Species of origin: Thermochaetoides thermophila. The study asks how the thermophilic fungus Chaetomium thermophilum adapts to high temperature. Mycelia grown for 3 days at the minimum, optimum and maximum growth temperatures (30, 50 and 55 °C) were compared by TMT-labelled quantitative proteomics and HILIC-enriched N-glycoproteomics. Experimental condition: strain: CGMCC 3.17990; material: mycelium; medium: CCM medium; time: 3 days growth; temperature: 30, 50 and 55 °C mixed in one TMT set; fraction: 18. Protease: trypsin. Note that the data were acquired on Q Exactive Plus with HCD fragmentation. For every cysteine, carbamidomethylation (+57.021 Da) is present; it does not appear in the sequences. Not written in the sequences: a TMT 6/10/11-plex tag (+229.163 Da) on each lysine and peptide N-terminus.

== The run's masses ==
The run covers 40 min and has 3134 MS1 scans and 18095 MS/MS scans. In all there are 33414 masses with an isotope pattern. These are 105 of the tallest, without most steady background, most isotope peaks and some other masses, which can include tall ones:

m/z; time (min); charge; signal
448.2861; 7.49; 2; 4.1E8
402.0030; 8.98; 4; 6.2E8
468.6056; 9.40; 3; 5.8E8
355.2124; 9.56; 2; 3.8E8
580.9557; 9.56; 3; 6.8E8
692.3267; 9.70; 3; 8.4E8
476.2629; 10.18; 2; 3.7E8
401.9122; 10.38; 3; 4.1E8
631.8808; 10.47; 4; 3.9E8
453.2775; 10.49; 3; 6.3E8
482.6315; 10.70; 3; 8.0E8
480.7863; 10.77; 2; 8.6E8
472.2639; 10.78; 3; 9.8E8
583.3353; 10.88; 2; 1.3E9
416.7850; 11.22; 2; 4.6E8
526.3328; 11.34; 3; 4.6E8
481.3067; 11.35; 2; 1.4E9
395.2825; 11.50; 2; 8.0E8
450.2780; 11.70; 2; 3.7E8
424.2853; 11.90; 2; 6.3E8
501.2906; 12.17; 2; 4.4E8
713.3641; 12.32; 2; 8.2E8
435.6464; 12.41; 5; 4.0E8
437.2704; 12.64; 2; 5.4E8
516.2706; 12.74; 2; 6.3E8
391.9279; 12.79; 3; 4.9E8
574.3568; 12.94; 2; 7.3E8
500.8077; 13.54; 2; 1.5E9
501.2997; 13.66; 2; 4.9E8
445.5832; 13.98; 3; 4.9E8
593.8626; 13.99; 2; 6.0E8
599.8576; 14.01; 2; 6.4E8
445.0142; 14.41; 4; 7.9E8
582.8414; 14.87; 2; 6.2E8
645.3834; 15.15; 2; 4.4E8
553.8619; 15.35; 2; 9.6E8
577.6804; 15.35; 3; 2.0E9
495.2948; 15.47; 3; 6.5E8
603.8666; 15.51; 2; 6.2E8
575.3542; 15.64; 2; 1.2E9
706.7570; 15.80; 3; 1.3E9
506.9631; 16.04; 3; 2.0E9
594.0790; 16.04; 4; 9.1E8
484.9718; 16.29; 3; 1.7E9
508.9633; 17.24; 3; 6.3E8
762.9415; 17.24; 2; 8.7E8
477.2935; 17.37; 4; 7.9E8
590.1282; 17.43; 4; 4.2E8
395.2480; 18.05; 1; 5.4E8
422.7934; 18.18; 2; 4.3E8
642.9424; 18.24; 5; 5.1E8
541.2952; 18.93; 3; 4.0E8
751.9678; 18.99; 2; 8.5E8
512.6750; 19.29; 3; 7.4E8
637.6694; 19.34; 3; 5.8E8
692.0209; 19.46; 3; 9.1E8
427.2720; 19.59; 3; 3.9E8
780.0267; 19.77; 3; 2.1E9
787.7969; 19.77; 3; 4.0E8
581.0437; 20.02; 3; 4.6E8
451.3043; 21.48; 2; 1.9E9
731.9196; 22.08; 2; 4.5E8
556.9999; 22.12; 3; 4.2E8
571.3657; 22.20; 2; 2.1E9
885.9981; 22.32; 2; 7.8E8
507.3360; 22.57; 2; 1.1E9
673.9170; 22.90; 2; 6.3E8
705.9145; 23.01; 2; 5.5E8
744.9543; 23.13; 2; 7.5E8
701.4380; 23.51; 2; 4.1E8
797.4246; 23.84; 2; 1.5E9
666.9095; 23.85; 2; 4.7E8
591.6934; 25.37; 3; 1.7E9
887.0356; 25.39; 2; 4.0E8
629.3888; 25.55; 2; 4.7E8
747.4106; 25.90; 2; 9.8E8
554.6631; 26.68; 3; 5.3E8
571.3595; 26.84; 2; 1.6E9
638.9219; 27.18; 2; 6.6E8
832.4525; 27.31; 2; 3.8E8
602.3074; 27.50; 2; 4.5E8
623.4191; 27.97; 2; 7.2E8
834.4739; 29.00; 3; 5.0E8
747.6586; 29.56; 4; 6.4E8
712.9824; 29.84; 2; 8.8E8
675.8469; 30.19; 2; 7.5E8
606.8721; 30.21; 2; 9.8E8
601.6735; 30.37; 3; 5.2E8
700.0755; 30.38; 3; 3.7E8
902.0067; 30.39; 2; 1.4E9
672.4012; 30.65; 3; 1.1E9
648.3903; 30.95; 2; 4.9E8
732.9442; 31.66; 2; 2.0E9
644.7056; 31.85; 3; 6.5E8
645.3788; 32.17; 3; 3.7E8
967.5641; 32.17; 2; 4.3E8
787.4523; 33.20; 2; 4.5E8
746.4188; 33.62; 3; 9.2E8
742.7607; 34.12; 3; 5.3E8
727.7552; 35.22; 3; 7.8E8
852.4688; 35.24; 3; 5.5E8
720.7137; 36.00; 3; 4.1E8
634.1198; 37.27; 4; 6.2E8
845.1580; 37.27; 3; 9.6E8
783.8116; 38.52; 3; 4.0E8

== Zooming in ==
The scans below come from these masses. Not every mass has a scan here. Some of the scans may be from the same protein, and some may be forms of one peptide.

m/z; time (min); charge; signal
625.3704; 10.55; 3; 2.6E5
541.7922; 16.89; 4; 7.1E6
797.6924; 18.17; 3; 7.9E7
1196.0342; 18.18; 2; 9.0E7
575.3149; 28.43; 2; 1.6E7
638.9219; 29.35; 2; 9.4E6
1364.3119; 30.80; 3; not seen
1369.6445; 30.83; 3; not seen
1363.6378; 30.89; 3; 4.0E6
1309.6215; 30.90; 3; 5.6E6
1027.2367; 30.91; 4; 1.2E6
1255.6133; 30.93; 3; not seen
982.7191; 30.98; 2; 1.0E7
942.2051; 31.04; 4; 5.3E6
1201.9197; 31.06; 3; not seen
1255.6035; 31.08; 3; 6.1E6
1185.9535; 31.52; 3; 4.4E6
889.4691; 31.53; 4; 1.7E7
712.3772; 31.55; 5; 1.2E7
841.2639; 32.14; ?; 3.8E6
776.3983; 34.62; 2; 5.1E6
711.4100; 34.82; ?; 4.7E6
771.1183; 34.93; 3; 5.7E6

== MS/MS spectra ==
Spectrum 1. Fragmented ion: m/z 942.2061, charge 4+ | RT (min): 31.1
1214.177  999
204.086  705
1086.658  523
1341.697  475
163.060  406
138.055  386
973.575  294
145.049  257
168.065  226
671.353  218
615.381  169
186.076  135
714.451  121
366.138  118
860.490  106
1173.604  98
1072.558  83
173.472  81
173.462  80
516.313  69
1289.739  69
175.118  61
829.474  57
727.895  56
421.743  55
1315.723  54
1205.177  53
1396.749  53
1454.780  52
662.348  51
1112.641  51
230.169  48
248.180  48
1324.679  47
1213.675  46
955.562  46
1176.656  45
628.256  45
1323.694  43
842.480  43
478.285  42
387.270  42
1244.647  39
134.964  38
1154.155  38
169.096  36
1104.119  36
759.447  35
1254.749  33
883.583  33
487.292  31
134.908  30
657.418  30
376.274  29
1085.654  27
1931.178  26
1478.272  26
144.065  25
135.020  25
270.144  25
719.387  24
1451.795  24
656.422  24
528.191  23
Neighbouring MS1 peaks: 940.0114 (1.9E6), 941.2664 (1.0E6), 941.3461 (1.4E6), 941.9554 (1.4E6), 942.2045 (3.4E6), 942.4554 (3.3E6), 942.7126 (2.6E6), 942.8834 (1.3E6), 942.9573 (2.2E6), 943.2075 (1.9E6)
Match: VN(+1540.53)ITILPATENDVVEIVR selected as M+1 (confidence 0.90)
Source protein: Putative FAD binding protein (CTHT_0046740, G0S9Q6, Chaetomium thermophilum)
Marked peaks: HexNAc fragment (138.055), HexNAc fragment (144.065), HexNAc-2H2O (168.065), internal PA (169.096), y1 (175.118), HexNAc-H2O (186.076), HexNAc (204.086), cleaved tag (230.169), internal PAT (270.144), HexHexNAc (366.138), y3 (387.270), y4 (516.313), Hex2HexNAc (528.191), y5 (615.381), internal PATEND (628.256), b4 (657.418), y12-H2O^2 (662.348), y12^2 (671.353), y6 (714.451), y13-NH3^2 (719.387), y13^2 (727.895), y7 (829.474), b6 (883.583), y9 (1072.558), Y0^2 (1112.641), y10 (1173.604), Y1^2 (1214.177), y11 (1244.647), Y2^2 (1315.723), y12-H2O (1323.694), y12-NH3 (1324.679), y12 (1341.697), Y3^2 (1396.749), y13 (1454.780)

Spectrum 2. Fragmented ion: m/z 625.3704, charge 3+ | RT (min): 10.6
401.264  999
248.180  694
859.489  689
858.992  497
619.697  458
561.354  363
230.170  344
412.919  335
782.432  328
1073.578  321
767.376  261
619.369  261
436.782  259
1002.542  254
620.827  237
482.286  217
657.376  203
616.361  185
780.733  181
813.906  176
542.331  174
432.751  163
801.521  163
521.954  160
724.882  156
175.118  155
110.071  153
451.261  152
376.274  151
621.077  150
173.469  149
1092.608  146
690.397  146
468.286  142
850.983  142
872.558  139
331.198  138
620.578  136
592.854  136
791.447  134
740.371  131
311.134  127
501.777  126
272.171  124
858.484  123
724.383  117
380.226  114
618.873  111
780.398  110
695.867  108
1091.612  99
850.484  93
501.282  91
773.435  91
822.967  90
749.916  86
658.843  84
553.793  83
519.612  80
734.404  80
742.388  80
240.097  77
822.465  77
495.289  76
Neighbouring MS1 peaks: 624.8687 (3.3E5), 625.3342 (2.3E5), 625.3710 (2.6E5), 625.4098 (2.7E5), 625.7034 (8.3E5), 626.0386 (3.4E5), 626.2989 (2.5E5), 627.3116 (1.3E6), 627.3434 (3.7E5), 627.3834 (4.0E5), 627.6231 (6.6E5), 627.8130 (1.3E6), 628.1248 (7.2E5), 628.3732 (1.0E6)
Match: VKDAPNTEGQK (confidence 0.99)
Source protein: Intermembrane lipid transfer protein VPS13 (VPS13, G0S3B8, Chaetomium thermophilum)
Marked peaks: cleaved tag (230.170), y1 (376.274), b3^2 (401.264), b4^2 (436.782), y7^2 (501.777), b6^2 (542.331), y3 (561.354), b7^2 (592.854), precursor-H2O^3 (619.369), precursor-NH3^3 (619.697), b8^2 (657.376), y4 (690.397), b10^2 (749.916), y10^2 (773.435), y5 (791.447), b3 (801.521), b4 (872.558), y7 (1002.542), y8 (1073.578)

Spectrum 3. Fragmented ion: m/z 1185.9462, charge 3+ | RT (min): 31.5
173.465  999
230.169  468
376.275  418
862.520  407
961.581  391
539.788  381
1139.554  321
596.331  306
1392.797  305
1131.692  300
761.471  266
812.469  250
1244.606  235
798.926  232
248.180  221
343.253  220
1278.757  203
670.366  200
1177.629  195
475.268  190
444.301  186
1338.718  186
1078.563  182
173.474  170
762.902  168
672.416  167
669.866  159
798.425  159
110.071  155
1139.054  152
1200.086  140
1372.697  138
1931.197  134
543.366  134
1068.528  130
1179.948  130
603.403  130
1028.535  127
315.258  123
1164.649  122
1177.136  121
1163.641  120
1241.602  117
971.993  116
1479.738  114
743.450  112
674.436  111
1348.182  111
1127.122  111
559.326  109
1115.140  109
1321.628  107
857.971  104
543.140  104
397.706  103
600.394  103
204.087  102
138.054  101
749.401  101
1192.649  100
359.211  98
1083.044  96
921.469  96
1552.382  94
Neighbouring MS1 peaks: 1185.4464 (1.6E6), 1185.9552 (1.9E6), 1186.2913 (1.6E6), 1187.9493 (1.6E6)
Match: ITVGPDHELFWAMN(+0.98)GAGHNFGIVTSANIK (confidence 0.98)
Source protein: Putative FAD binding protein (CTHT_0046740, G0S9Q6, Chaetomium thermophilum)
Marked peaks: immonium H (110.071), cleaved tag (230.169), a1 (315.258), b1 (343.253), y1 (376.275), b2 (444.301), b7^2 (475.268), b8^2 (539.788), b3 (543.366), b9^2 (596.331), b4 (600.394), y3 (603.403), b10^2 (669.866), b10^2+i (670.366), y4 (674.436), y5-H2O (743.450), y5 (761.471), b11^2 (762.902), b12^2 (798.425), b12^2+i (798.926), b6 (812.469), y15^2 (857.971), y6 (862.520), b14^2 (921.469), y7 (961.581), y17-H2O^2 (971.993), b8 (1078.563), y9 (1131.692), b19^2 (1139.554), precursor-H2O^3 (1179.948), b21^2 (1241.602), y10 (1278.757), b10 (1338.718), y23^2 (1372.697), y11 (1392.797)

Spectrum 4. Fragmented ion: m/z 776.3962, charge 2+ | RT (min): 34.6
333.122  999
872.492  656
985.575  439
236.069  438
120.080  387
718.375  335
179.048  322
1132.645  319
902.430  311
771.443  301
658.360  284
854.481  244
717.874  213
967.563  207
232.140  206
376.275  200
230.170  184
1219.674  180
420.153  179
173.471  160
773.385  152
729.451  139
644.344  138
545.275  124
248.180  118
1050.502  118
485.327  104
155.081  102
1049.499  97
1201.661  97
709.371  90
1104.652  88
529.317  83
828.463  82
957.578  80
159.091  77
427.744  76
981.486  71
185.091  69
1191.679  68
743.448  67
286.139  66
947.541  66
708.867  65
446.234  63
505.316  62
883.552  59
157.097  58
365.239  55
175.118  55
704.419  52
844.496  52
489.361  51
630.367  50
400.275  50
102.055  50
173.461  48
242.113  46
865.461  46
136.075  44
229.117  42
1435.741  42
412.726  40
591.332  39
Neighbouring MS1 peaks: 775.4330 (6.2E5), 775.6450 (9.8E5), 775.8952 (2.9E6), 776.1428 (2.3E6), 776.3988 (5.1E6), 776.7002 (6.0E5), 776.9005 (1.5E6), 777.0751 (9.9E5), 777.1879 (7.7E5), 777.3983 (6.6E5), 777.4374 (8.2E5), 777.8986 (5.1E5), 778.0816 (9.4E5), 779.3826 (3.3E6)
Match: GLEELTLFSPGC (confidence 0.99)
Source protein: Putative FAD binding protein (CTHT_0046740, G0S9Q6, Chaetomium thermophilum)
Marked peaks: immonium E (102.055), immonium F (120.080), internal PG (155.081), internal SP-CO (157.097), y1 (179.048), internal SP (185.091), cleaved tag (230.170), y2 (236.069), internal SPG (242.113), y3 (333.122), b2 (400.275), y4 (420.153), b3 (529.317), a4 (630.367), b4 (658.360), a5 (743.448), b5 (771.443), a6 (844.496), b6-H2O (854.481), b6 (872.492), a7 (957.578), b7-H2O (967.563), b7 (985.575), a8 (1104.652), b8 (1132.645), a9 (1191.679), b9-H2O (1201.661), b9 (1219.674)

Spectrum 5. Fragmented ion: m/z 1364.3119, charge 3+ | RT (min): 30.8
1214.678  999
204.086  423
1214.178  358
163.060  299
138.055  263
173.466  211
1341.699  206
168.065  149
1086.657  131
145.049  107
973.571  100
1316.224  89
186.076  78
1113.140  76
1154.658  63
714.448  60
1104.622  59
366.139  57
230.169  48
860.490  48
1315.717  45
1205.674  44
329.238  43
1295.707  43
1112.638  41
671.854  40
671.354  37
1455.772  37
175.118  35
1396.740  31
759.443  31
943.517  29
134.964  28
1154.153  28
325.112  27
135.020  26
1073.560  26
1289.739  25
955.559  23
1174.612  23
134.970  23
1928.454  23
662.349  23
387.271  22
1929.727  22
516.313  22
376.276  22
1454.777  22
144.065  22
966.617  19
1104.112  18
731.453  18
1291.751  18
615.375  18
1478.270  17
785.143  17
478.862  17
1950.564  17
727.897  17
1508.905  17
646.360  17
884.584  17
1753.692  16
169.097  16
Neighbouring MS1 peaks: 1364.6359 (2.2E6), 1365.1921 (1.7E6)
Match: VN(+1864.63)ITILPATENDVVEIVR selected as M+2 (confidence 0.90)
Source protein: Putative FAD binding protein (CTHT_0046740, G0S9Q6, Chaetomium thermophilum)
Marked peaks: HexNAc fragment (138.055), HexNAc fragment (144.065), HexNAc-2H2O (168.065), internal PA (169.097), y1 (175.118), HexNAc-H2O (186.076), HexNAc (204.086), cleaved tag (230.169), b1 (329.238), HexHexNAc (366.139), y3 (387.271), y4 (516.313), y5 (615.375), y12-H2O^2 (662.349), y12^2 (671.354), y12^2+i (671.854), y6 (714.448), y13^2 (727.897), y8 (943.517), Y0^2 (1112.638), Y0^2+i (1113.140), Y1^2 (1214.178), Y1^2+i (1214.678), Y2^2 (1315.717), Y2^2+i (1316.224), y12 (1341.699), Y3^2 (1396.740), y13 (1454.777), y13+i (1455.772)

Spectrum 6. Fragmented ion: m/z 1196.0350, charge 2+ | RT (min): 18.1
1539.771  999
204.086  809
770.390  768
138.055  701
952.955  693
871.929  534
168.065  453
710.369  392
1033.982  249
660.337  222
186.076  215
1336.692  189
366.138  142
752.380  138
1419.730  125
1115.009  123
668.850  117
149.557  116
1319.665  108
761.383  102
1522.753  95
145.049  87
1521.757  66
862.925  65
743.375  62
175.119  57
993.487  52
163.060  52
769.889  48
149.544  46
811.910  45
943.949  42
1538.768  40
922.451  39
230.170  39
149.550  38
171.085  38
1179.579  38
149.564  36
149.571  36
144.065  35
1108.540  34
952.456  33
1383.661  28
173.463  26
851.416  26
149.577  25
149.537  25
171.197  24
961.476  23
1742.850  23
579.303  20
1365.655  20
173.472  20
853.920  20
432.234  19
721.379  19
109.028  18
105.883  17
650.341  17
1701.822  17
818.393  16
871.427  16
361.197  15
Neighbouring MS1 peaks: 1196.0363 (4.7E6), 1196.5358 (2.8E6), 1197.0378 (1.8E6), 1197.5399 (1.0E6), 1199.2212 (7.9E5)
Match: N(+1054.37)ASNAAFAWR (confidence 0.90)
Source protein: Putative FAD binding protein (CTHT_0046740, G0S9Q6, Chaetomium thermophilum)
Marked peaks: HexNAc fragment (138.055), HexNAc fragment (144.065), HexNAc-2H2O (168.065), y1 (175.119), HexNAc-H2O (186.076), HexNAc (204.086), cleaved tag (230.170), y2 (361.197), HexHexNAc (366.138), y3 (432.234), y4 (579.303), y5 (650.341), Y0^2 (668.850), y6 (721.379), Y1^2 (770.390), y7-NH3 (818.393), Y2^2 (871.929), y8 (922.451), Y3^2 (952.955), y9 (993.487), Y4^2 (1033.982), Y5^2 (1115.009), Y0 (1336.692), Y1 (1539.771), Y2 (1742.850)

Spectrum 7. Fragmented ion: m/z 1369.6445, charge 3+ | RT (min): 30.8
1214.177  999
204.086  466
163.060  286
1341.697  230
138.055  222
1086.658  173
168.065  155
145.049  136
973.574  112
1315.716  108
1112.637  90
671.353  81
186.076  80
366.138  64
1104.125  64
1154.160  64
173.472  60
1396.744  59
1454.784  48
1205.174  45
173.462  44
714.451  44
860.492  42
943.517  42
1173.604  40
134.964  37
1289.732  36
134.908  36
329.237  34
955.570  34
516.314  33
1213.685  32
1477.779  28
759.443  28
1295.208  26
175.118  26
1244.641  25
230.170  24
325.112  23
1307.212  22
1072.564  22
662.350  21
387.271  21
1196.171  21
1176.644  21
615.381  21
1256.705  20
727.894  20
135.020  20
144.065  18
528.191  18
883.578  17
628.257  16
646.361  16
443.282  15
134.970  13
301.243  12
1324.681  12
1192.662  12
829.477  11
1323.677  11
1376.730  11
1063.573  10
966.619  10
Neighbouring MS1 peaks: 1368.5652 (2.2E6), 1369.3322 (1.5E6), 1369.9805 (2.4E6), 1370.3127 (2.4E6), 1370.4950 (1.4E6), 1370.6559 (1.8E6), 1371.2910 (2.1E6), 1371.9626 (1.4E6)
Match: VNITILPATENDVVEIVR with an N-glycan of about 1882 Da, composition not settled, taking the precursor as the M+1 isotope peak (confidence 0.90)
Source protein: Putative FAD binding protein (CTHT_0046740, G0S9Q6, Chaetomium thermophilum)
Marked peaks: HexNAc fragment (138.055), HexNAc fragment (144.065), HexNAc-2H2O (168.065), y1 (175.118), HexNAc-H2O (186.076), HexNAc (204.086), cleaved tag (230.170), a1 (301.243), b1 (329.237), HexHexNAc (366.138), y3 (387.271), b2 (443.282), y4 (516.314), Hex2HexNAc (528.191), y5 (615.381), internal PATEND (628.257), y12-H2O^2 (662.350), y12^2 (671.353), y6 (714.451), y13^2 (727.894), y7 (829.477), b6 (883.578), y8 (943.517), y9 (1072.564), Y0^2 (1112.637), y10 (1173.604), Y1^2 (1214.177), y11 (1244.641), Y2^2 (1315.716), y12-H2O (1323.677), y12-NH3 (1324.681), y12 (1341.697), Y3^2 (1396.744), y13 (1454.784), Y4^2 (1477.779)

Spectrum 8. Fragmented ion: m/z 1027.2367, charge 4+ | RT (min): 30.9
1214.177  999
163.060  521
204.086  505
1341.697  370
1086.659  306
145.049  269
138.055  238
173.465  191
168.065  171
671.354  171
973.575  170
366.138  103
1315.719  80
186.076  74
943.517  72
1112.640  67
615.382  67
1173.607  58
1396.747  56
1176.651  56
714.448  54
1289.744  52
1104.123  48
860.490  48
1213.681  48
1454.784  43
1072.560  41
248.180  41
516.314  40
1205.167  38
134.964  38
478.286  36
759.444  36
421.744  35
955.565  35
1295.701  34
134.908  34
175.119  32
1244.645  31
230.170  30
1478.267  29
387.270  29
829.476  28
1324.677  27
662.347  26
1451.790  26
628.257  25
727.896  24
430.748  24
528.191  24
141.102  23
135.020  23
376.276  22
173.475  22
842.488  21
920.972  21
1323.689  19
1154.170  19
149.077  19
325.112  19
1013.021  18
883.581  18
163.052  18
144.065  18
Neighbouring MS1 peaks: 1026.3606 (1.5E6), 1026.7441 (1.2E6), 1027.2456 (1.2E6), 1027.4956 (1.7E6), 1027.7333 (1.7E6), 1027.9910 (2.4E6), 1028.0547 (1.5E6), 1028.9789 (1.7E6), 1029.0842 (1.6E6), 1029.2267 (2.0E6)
Match: VNITILPATENDVVEIVR plus an N-glycan near 1882 Da; its composition is open (confidence 0.90)
Source protein: Putative FAD binding protein (CTHT_0046740, G0S9Q6, Chaetomium thermophilum)
Marked peaks: HexNAc fragment (138.055), HexNAc fragment (144.065), HexNAc-2H2O (168.065), y1 (175.119), HexNAc-H2O (186.076), HexNAc (204.086), cleaved tag (230.170), HexHexNAc (366.138), y3 (387.270), y4 (516.314), Hex2HexNAc (528.191), y5 (615.382), internal PATEND (628.257), y12-H2O^2 (662.347), y12^2 (671.354), y6 (714.448), y13^2 (727.896), y7 (829.476), b6 (883.581), y8 (943.517), y9 (1072.560), Y0^2 (1112.640), y10 (1173.607), Y1^2 (1214.177), y11 (1244.645), Y2^2 (1315.719), y12-H2O (1323.689), y12-NH3 (1324.677), y12 (1341.697), Y3^2 (1396.747), y13 (1454.784)

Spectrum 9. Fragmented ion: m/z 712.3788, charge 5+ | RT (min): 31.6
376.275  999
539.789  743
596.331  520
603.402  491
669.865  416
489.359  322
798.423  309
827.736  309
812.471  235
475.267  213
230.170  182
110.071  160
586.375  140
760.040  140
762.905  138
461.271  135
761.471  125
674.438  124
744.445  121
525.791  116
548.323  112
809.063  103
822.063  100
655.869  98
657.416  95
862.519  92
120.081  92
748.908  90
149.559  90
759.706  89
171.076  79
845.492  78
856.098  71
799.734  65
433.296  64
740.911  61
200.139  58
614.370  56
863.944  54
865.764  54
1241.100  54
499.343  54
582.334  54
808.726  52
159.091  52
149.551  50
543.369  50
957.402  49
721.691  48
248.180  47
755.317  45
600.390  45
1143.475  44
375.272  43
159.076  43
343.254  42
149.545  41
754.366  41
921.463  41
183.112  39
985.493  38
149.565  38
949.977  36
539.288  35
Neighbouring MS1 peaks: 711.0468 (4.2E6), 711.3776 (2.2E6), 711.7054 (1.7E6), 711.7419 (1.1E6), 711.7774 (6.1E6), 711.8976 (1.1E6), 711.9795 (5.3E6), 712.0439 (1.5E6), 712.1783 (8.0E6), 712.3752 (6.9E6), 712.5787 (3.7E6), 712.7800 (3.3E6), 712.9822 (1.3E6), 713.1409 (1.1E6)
Match: ITVGPDHELFWAMNGAGHNFGIVTSANIK selected as M+3 (confidence 0.70) or ITVGPDHELFWAMN(+0.98)GAGHNFGIVTSANIK selected as M+2 (confidence 0.30)
The 1 Da shift has two readings: isotope or deamidation.
Source protein: Putative FAD binding protein (CTHT_0046740, G0S9Q6, Chaetomium thermophilum)
Marked peaks, assuming the first: immonium H (110.071), immonium F (120.081), internal SA (159.076), immonium W (159.091), cleaved tag (230.170), b1 (343.254), y1 (376.275), b7^2 (475.267), y2 (489.359), b8^2 (539.789), b3 (543.369), y3-NH3 (586.375), b9^2 (596.331), b4 (600.390), y3 (603.402), y4-NH3 (657.416), b10^2 (669.865), y4 (674.438), b18^3 (721.691), y5-NH3 (744.445), b19^3 (759.706), b19^3+i (760.040), y5 (761.471), b11^2 (762.905), b12^2 (798.423), b20^3 (808.726), b20^3+i (809.063), b6 (812.471), b21^3 (827.736), y6-NH3 (845.492), y6 (862.519), b13^2 (863.944), b21^2 (1241.100)

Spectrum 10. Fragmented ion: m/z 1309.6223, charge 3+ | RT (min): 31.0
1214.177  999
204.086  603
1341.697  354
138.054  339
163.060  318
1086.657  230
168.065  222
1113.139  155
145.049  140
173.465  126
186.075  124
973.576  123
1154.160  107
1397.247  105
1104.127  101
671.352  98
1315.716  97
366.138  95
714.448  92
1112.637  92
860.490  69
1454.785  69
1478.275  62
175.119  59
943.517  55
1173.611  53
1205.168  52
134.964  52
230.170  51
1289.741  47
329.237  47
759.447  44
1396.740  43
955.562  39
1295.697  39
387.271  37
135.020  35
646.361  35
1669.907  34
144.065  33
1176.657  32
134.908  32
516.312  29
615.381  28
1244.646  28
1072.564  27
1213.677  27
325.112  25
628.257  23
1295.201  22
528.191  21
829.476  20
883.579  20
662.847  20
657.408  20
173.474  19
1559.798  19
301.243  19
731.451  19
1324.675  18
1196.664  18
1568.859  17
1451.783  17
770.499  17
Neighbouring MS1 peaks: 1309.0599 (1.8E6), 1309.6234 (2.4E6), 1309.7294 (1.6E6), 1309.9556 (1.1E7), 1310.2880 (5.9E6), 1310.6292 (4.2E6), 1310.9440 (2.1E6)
Match: VN(+1702.58)ITILPATENDVVEIVR (confidence 0.90)
Source protein: Putative FAD binding protein (CTHT_0046740, G0S9Q6, Chaetomium thermophilum)
Marked peaks: HexNAc fragment (138.054), HexNAc fragment (144.065), HexNAc-2H2O (168.065), y1 (175.119), HexNAc-H2O (186.075), HexNAc (204.086), cleaved tag (230.170), a1 (301.243), b1 (329.237), HexHexNAc (366.138), y3 (387.271), y4 (516.312), Hex2HexNAc (528.191), y5 (615.381), internal PATEND (628.257), b4 (657.408), y12^2 (671.352), y6 (714.448), b5 (770.499), y7 (829.476), b6 (883.579), y8 (943.517), y9 (1072.564), Y0^2 (1112.637), Y0^2+i (1113.139), y10 (1173.611), Y1^2 (1214.177), y11 (1244.646), Y2^2 (1315.716), y12-NH3 (1324.675), y12 (1341.697), Y3^2 (1396.740), Y3^2+i (1397.247), y13 (1454.785)

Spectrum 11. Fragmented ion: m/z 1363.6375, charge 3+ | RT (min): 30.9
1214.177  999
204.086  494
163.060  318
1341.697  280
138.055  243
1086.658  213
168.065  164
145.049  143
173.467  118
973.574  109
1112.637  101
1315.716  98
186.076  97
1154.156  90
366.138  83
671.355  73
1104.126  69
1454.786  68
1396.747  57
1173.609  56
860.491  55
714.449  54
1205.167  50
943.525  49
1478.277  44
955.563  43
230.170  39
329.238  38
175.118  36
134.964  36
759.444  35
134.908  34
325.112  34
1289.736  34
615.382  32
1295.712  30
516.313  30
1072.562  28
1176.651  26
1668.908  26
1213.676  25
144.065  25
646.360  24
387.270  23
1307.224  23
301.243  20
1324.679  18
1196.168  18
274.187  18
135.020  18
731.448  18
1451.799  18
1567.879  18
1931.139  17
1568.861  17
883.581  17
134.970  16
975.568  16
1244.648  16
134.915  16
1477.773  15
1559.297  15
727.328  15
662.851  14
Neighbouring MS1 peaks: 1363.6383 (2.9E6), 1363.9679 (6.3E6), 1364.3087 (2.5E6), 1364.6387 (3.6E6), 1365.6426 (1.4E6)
Match: VN(+1864.63)ITILPATENDVVEIVR (confidence 0.90)
Source protein: Putative FAD binding protein (CTHT_0046740, G0S9Q6, Chaetomium thermophilum)
Marked peaks: HexNAc fragment (138.055), HexNAc fragment (144.065), HexNAc-2H2O (168.065), y1 (175.118), HexNAc-H2O (186.076), HexNAc (204.086), cleaved tag (230.170), y2 (274.187), a1 (301.243), b1 (329.238), HexHexNAc (366.138), y3 (387.270), y4 (516.313), y5 (615.382), y12^2 (671.355), y6 (714.449), b6 (883.581), y8 (943.525), y9 (1072.562), Y0^2 (1112.637), y10 (1173.609), Y1^2 (1214.177), y11 (1244.648), Y2^2 (1315.716), y12-NH3 (1324.679), y12 (1341.697), Y3^2 (1396.747), y13 (1454.786), Y4^2 (1477.773), Y4^2+i (1478.277), y14 (1567.879), y15 (1668.908)

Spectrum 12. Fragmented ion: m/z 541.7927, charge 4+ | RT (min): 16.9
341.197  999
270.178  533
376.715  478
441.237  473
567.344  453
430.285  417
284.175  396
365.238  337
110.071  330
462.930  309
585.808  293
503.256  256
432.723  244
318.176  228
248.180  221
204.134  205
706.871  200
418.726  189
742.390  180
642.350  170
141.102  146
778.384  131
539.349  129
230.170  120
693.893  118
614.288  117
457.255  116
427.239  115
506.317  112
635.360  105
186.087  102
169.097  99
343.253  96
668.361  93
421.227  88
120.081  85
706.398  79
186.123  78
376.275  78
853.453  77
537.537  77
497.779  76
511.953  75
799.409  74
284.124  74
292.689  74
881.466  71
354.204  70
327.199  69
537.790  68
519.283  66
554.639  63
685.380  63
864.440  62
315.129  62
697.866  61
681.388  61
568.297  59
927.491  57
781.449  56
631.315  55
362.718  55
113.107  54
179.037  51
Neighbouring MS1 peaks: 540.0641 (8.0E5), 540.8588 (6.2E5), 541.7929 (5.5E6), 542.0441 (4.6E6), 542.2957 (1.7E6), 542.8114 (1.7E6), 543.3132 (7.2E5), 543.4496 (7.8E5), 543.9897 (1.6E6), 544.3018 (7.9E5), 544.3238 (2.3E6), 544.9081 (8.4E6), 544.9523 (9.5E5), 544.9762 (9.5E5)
Match: not identified

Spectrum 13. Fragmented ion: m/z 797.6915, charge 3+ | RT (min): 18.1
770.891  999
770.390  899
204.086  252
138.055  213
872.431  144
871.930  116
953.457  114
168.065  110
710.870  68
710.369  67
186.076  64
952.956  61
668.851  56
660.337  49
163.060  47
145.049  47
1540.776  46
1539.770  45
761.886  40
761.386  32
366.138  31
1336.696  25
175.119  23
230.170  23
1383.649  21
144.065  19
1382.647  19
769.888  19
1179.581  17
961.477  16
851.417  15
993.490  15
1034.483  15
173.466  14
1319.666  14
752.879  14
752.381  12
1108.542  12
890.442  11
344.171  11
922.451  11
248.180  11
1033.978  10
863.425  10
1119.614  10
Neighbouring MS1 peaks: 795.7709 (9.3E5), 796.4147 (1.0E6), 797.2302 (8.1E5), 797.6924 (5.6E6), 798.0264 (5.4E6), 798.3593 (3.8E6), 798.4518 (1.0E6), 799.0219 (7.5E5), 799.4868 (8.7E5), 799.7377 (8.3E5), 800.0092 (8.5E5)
Match: N(+1054.37)ASNAAFAWR (confidence 0.90)
Source protein: Putative FAD binding protein (CTHT_0046740, G0S9Q6, Chaetomium thermophilum)
Marked peaks: HexNAc fragment (138.055), HexNAc fragment (144.065), HexNAc-2H2O (168.065), y1 (175.119), HexNAc-H2O (186.076), HexNAc (204.086), cleaved tag (230.170), y2-NH3 (344.171), HexHexNAc (366.138), Y0^2 (668.851), Y1^2 (770.390), Y1^2+i (770.891), Y2^2 (871.930), Y2^2+i (872.431), y8 (922.451), Y3^2 (952.956), Y3^2+i (953.457), y9 (993.490), Y4^2 (1033.978), Y4^2+i (1034.483), Y0 (1336.696), Y1 (1539.770), Y1+i (1540.776)

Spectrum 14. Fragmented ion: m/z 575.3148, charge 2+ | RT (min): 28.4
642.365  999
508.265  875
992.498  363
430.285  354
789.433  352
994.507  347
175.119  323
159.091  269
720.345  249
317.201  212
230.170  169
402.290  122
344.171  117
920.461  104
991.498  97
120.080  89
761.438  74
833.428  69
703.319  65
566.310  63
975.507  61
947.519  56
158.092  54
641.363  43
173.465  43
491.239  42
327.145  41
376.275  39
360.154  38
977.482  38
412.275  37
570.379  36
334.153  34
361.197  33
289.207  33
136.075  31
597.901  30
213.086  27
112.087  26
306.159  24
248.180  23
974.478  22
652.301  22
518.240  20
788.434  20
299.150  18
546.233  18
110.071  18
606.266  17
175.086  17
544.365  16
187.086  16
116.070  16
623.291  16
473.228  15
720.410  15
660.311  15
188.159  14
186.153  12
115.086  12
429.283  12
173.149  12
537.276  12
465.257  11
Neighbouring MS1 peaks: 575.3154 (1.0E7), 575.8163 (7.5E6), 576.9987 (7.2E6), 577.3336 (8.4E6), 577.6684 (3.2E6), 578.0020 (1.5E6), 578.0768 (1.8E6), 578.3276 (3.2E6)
Match: SIPDFWR (confidence 0.99)
Source protein: Putative FAD binding protein (CTHT_0046740, G0S9Q6, Chaetomium thermophilum)
Marked peaks: immonium R-NH3 (112.087), immonium F (120.080), y1-NH3 (158.092), immonium W (159.091), y1 (175.119), internal PD (213.086), cleaved tag (230.170), a1 (289.207), internal FW-CO (306.159), b1 (317.201), internal FW (334.153), y2-NH3 (344.171), internal PDF (360.154), y2 (361.197), a2 (402.290), b2-H2O (412.275), b2 (430.285), y3-NH3 (491.239), y3 (508.265), internal PDFW (546.233), precursor-H2O^2 (566.310), y4-NH3 (606.266), y4 (623.291), b4 (642.365), y5-NH3 (703.319), y5 (720.345), a5 (761.438), b5 (789.433), y6 (833.428), a6 (947.519), b6 (975.507)

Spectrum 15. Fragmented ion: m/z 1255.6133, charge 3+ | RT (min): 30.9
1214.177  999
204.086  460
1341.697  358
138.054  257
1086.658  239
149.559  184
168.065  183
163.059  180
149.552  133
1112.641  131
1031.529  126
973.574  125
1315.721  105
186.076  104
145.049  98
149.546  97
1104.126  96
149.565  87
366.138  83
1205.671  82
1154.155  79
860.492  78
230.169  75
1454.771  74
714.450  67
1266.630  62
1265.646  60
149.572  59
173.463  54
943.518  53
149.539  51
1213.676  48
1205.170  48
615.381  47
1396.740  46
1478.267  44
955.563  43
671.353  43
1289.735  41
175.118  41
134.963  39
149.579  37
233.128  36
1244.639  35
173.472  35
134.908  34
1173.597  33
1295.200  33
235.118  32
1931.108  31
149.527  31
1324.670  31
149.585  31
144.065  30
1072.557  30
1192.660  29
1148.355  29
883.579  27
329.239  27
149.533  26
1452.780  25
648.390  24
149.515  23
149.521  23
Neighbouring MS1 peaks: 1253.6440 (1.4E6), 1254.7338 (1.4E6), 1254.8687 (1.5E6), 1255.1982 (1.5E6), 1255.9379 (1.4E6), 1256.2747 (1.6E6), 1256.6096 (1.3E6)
Match: VN(+1540.53)ITILPATENDVVEIVR (confidence 0.90)
Source protein: Putative FAD binding protein (CTHT_0046740, G0S9Q6, Chaetomium thermophilum)
Marked peaks: HexNAc fragment (138.054), HexNAc fragment (144.065), HexNAc-2H2O (168.065), y1 (175.118), HexNAc-H2O (186.076), HexNAc (204.086), cleaved tag (230.169), b1 (329.239), HexHexNAc (366.138), y5 (615.381), y12^2 (671.353), y6 (714.450), b6 (883.579), y8 (943.518), y9 (1072.557), Y0^2 (1112.641), y10 (1173.597), Y1^2 (1214.177), y11 (1244.639), Y2^2 (1315.721), y12-NH3 (1324.670), y12 (1341.697), Y3^2 (1396.740), y13 (1454.771)

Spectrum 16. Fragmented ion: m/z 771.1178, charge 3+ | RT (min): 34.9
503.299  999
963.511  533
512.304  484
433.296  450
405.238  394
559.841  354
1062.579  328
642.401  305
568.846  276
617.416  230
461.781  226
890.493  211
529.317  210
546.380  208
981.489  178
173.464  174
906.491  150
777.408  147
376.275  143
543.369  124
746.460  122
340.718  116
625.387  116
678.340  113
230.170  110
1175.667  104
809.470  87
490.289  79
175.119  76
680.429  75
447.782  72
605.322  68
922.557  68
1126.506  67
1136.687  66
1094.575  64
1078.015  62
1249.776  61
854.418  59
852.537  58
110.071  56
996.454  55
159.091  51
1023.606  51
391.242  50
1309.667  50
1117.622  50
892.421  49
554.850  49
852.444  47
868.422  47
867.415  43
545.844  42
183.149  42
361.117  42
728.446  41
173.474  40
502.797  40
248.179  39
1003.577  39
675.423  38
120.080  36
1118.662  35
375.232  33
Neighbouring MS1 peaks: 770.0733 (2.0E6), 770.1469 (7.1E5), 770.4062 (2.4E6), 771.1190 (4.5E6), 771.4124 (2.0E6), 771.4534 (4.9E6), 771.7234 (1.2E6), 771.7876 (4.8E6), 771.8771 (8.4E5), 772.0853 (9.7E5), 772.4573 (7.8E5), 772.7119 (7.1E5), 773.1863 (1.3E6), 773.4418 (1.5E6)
Match: SLIHEITLIVGCEALGK (confidence 0.99)
Source protein: uracil phosphoribosyltransferase (CTHT_0026710, G0S6M2, Chaetomium thermophilum)
Marked peaks: immonium H (110.071), cleaved tag (230.170), b4^2 (340.718), internal CEA (361.117), y1 (376.275), b5^2 (405.238), y2 (433.296), b6^2 (461.781), b7-H2O^2 (503.299), b7^2 (512.304), b3 (543.369), y3 (546.380), b8-H2O^2 (559.841), b8^2 (568.846), y4 (617.416), b9^2 (625.387), b4 (680.429), y5-H2O (728.446), y5 (746.460), b5 (809.470), y6 (906.491), b6 (922.557), y7 (963.511), b7 (1023.606), y8 (1062.579), b8 (1136.687), y9 (1175.667), b9 (1249.776)
Probable co-eluting peptide: FLMSSGELTNILVSTDVTR, 3+, precursor 771.41. Ions: y1 (175.119), y3 (375.232), y6 (678.340), y7 (777.408), b6 (852.444), y8 (890.493), b7 (981.489), y9 (1003.577), b8 (1094.575), y10 (1117.622), b10 (1309.667)

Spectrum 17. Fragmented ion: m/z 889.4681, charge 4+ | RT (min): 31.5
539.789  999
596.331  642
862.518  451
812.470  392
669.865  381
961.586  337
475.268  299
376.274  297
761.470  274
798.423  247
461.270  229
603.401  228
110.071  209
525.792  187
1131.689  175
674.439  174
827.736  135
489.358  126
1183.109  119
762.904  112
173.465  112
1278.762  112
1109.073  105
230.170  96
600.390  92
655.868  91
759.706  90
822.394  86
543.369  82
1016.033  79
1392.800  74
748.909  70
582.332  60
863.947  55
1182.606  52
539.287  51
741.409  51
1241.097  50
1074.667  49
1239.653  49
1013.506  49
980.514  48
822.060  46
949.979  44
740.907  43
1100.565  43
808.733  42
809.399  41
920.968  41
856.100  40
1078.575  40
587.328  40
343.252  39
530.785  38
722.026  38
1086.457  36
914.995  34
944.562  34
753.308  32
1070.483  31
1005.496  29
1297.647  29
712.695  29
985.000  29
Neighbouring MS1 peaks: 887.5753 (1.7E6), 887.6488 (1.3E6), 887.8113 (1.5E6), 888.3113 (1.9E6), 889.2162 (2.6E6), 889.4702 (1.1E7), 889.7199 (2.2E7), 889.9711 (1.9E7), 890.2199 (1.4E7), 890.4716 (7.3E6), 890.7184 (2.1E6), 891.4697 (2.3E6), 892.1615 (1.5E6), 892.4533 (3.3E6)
Against scan 3, this peptide measures about 0.97 Da lighter. Shared peaks include that scan's y3, y4, y5, y6, y7, y9, y10 and y11. Shifted by that mass, divided by the ion's charge: scan 3's b14^2 to 920.968, b21^2 to 1241.097.
Match: ITVGPDHELFWAMNGAGHNFGIVTSANIK (confidence 0.99)
Source protein: Putative FAD binding protein (CTHT_0046740, G0S9Q6, Chaetomium thermophilum)
Marked peaks: immonium H (110.071), cleaved tag (230.170), b1 (343.252), y1 (376.274), b7^2 (475.268), y2 (489.358), b8-H2O^2 (530.785), b8^2 (539.789), b3 (543.369), b9-H2O^2 (587.328), b9^2 (596.331), b4 (600.390), y3 (603.401), b10^2 (669.865), y4 (674.439), b19^3 (759.706), y5 (761.470), b11^2 (762.904), b12^2 (798.423), b20^3 (808.733), b6 (812.470), b21^3 (827.736), y6 (862.518), b13^2 (863.947), y16^2 (914.995), b14^2 (920.968), y7-NH3 (944.562), y7 (961.586), y17^2 (980.514), b16^2 (985.000), b17^2 (1013.506), y18^2 (1016.033), y8 (1074.667), b8 (1078.575), y19-NH3^2 (1100.565), y19^2 (1109.073), y9 (1131.689), y20^2 (1182.606), y20^2+i (1183.109), b21^2 (1241.097), y10 (1278.762), b22^2 (1297.647), y11 (1392.800)

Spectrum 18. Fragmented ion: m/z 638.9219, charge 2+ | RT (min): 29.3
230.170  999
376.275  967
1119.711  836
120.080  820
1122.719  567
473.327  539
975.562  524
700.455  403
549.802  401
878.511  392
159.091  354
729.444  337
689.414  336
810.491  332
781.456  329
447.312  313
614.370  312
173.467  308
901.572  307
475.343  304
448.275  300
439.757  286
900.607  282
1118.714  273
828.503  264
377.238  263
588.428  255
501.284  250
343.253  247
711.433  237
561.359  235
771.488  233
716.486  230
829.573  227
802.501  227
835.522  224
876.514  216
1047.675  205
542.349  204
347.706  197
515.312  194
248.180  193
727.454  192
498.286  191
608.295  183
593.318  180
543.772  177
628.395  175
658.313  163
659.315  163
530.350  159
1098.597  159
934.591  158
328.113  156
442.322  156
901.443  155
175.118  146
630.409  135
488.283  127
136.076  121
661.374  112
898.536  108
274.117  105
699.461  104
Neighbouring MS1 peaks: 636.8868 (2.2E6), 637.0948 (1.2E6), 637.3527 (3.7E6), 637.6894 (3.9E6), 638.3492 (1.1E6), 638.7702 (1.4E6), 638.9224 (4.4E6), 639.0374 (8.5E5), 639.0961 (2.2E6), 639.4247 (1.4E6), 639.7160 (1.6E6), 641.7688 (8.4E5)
Match: FALQLVK (confidence 0.99)
Source protein: Phenylalanine--tRNA ligase alpha subunit (CTHT_0027130, G0S6W7, Chaetomium thermophilum)
Marked peaks: immonium F (120.080), cleaved tag (230.170), y1 (376.275), b1 (377.238), b2 (448.275), y2 (475.343), b3 (561.359), y3 (588.428), precursor-NH3^2 (630.409), b4 (689.414), y4-NH3 (699.461), y4 (716.486), b5 (802.501), y5 (829.573), y6 (900.607), b6 (901.572)

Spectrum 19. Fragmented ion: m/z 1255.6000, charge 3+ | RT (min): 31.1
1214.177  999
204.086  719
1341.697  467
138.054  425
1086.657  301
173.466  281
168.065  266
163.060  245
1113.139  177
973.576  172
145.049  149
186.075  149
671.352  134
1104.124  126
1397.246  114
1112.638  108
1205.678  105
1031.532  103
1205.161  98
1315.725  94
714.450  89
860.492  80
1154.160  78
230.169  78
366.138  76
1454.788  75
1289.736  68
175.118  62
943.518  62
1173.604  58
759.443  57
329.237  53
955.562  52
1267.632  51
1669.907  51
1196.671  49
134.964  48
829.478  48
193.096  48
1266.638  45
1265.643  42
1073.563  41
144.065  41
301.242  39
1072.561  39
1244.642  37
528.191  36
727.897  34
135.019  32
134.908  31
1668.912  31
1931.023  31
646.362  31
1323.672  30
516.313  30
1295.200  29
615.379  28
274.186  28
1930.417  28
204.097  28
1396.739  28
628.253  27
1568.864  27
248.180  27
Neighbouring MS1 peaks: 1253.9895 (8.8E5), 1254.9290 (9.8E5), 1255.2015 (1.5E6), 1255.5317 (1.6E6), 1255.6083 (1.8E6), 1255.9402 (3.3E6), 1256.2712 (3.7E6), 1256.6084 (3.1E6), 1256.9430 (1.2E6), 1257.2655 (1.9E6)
Match: VN(+1540.53)ITILPATENDVVEIVR (confidence 0.90)
Source protein: Putative FAD binding protein (CTHT_0046740, G0S9Q6, Chaetomium thermophilum)
Marked peaks: HexNAc fragment (138.054), HexNAc fragment (144.065), HexNAc-2H2O (168.065), y1 (175.118), HexNAc-H2O (186.075), HexNAc (204.086), cleaved tag (230.169), y2 (274.186), a1 (301.242), b1 (329.237), HexHexNAc (366.138), y4 (516.313), Hex2HexNAc (528.191), y5 (615.379), internal PATEND (628.253), y12^2 (671.352), y6 (714.450), y13^2 (727.897), y7 (829.478), y8 (943.518), y9 (1072.561), y9+i (1073.563), Y0^2 (1112.638), Y0^2+i (1113.139), y10 (1173.604), Y1^2 (1214.177), y11 (1244.642), Y2^2 (1315.725), y12 (1341.697), Y3^2 (1396.739), y13 (1454.788), y15 (1668.912), y15+i (1669.907)

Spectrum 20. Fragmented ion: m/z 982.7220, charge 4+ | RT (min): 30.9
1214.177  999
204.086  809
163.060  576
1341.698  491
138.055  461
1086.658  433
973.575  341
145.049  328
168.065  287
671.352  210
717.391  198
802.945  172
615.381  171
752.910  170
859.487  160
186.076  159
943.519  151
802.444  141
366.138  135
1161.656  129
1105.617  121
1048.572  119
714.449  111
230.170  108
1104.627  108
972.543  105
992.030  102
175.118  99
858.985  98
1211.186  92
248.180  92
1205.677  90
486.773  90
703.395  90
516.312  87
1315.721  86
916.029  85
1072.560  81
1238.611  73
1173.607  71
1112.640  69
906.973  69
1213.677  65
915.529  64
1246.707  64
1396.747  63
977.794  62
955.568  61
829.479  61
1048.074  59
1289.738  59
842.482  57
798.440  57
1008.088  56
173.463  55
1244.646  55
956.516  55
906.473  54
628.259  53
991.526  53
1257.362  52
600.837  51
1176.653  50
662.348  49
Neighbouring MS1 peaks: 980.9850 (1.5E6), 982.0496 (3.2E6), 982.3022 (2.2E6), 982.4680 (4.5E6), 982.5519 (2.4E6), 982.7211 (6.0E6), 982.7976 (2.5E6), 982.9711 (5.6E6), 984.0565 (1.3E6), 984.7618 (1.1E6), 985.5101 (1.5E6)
Match: VN(+1702.58)ITILPATENDVVEIVR selected as M+1 (confidence 0.90)
Source protein: Putative FAD binding protein (CTHT_0046740, G0S9Q6, Chaetomium thermophilum)
Marked peaks: HexNAc fragment (138.055), HexNAc-2H2O (168.065), y1 (175.118), HexNAc-H2O (186.076), HexNAc (204.086), cleaved tag (230.170), HexHexNAc (366.138), y4 (516.312), y5 (615.381), internal PATEND (628.259), y12-H2O^2 (662.348), y12^2 (671.352), y6 (714.449), y7 (829.479), y8 (943.519), y9 (1072.560), Y0^2 (1112.640), y10 (1173.607), Y1^2 (1214.177), y11 (1244.646), Y2^2 (1315.721), y12 (1341.698), Y3^2 (1396.747)

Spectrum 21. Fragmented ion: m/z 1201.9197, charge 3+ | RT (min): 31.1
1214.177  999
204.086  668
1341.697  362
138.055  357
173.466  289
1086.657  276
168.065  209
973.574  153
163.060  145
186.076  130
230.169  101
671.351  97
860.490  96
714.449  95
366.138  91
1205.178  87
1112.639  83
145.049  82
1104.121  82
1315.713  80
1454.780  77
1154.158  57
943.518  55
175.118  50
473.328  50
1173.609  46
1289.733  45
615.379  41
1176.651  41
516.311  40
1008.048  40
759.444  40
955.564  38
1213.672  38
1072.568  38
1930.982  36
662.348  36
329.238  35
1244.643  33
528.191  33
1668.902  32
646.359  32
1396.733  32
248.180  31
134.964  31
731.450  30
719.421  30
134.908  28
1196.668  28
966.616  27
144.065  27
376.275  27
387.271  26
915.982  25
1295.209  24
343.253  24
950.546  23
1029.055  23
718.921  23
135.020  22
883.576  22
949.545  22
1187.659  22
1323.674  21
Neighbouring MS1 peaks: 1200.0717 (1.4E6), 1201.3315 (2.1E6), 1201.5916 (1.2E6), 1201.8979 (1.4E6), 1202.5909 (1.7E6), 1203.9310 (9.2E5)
Match: VN(+1378.48)ITILPATENDVVEIVR selected as M+1 (confidence 0.90)
Source protein: Putative FAD binding protein (CTHT_0046740, G0S9Q6, Chaetomium thermophilum)
Marked peaks: HexNAc fragment (138.055), HexNAc fragment (144.065), HexNAc-2H2O (168.065), y1 (175.118), HexNAc-H2O (186.076), HexNAc (204.086), cleaved tag (230.169), b1 (329.238), HexHexNAc (366.138), y3 (387.271), y4 (516.311), Hex2HexNAc (528.191), y5 (615.379), y12-H2O^2 (662.348), y12^2 (671.351), y6 (714.449), b6 (883.576), y8 (943.518), y9 (1072.568), Y0^2 (1112.639), y10 (1173.609), Y1^2 (1214.177), y11 (1244.643), Y2^2 (1315.713), y12 (1341.697), Y3^2 (1396.733), y13 (1454.780), y15 (1668.902)

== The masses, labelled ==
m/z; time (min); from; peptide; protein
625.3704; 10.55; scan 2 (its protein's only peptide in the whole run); VKDAPNTEGQK; VPS13 (rests on one peptide)
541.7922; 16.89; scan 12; unknown; -
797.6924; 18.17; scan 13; N(+1054.37)ASNAAFAWR; Putative FAD binding protein (G0S9Q6)
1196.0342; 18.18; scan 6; N(+1054.37)ASNAAFAWR; Putative FAD binding protein (G0S9Q6)
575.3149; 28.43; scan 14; SIPDFWR; Putative FAD binding protein (G0S9Q6)
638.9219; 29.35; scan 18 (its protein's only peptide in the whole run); FALQLVK; Phenylalanine--tRNA ligase alpha subunit (G0S6W7) (rests on one peptide)
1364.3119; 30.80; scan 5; VN(+1864.63)ITILPATENDVVEIVR selected as M+2; Putative FAD binding protein (G0S9Q6)
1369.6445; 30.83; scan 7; VNITILPATENDVVEIVR, glycosylated (about 1882 Da of glycan, composition uncertain), taking the precursor as the M+1 isotope peak; Putative FAD binding protein (G0S9Q6)
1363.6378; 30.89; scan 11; VN(+1864.63)ITILPATENDVVEIVR; Putative FAD binding protein (G0S9Q6)
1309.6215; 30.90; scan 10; VN(+1702.58)ITILPATENDVVEIVR; Putative FAD binding protein (G0S9Q6)
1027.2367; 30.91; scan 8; VNITILPATENDVVEIVR, glycosylated (about 1882 Da of glycan, composition uncertain); Putative FAD binding protein (G0S9Q6)
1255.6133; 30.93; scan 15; VN(+1540.53)ITILPATENDVVEIVR; Putative FAD binding protein (G0S9Q6)
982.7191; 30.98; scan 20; VN(+1702.58)ITILPATENDVVEIVR selected as M+1; Putative FAD binding protein (G0S9Q6)
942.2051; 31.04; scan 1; VN(+1540.53)ITILPATENDVVEIVR selected as M+1; Putative FAD binding protein (G0S9Q6)
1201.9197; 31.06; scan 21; VN(+1378.48)ITILPATENDVVEIVR selected as M+1; Putative FAD binding protein (G0S9Q6)
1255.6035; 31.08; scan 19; VN(+1540.53)ITILPATENDVVEIVR; Putative FAD binding protein (G0S9Q6)
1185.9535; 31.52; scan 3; ITVGPDHELFWAMN(+0.98)GAGHNFGIVTSANIK; Putative FAD binding protein (G0S9Q6)
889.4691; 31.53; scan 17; ITVGPDHELFWAMNGAGHNFGIVTSANIK; Putative FAD binding protein (G0S9Q6)
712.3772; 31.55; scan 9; ITVGPDHELFWAMNGAGHNFGIVTSANIK selected as M+3 (uncertain); Putative FAD binding protein (G0S9Q6)
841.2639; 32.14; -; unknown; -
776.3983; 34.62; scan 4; GLEELTLFSPGC; Putative FAD binding protein (G0S9Q6)
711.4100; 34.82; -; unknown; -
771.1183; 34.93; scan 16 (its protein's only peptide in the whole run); SLIHEITLIVGCEALGK; uracil phosphoribosyltransferase (G0S6M2) (rests on one peptide)

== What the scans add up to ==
- Scans 1, 3, 4, 5, 6, 7, 8, 9, 10, 11, 13, 14, 15, 17, 19, 20 and 21: 5 peptides of Putative FAD binding protein (CTHT_0046740, G0S9Q6, Chaetomium thermophilum). These scans cover residues 35-53, 87-104, 220-248 and 415-424 of its 514 residues.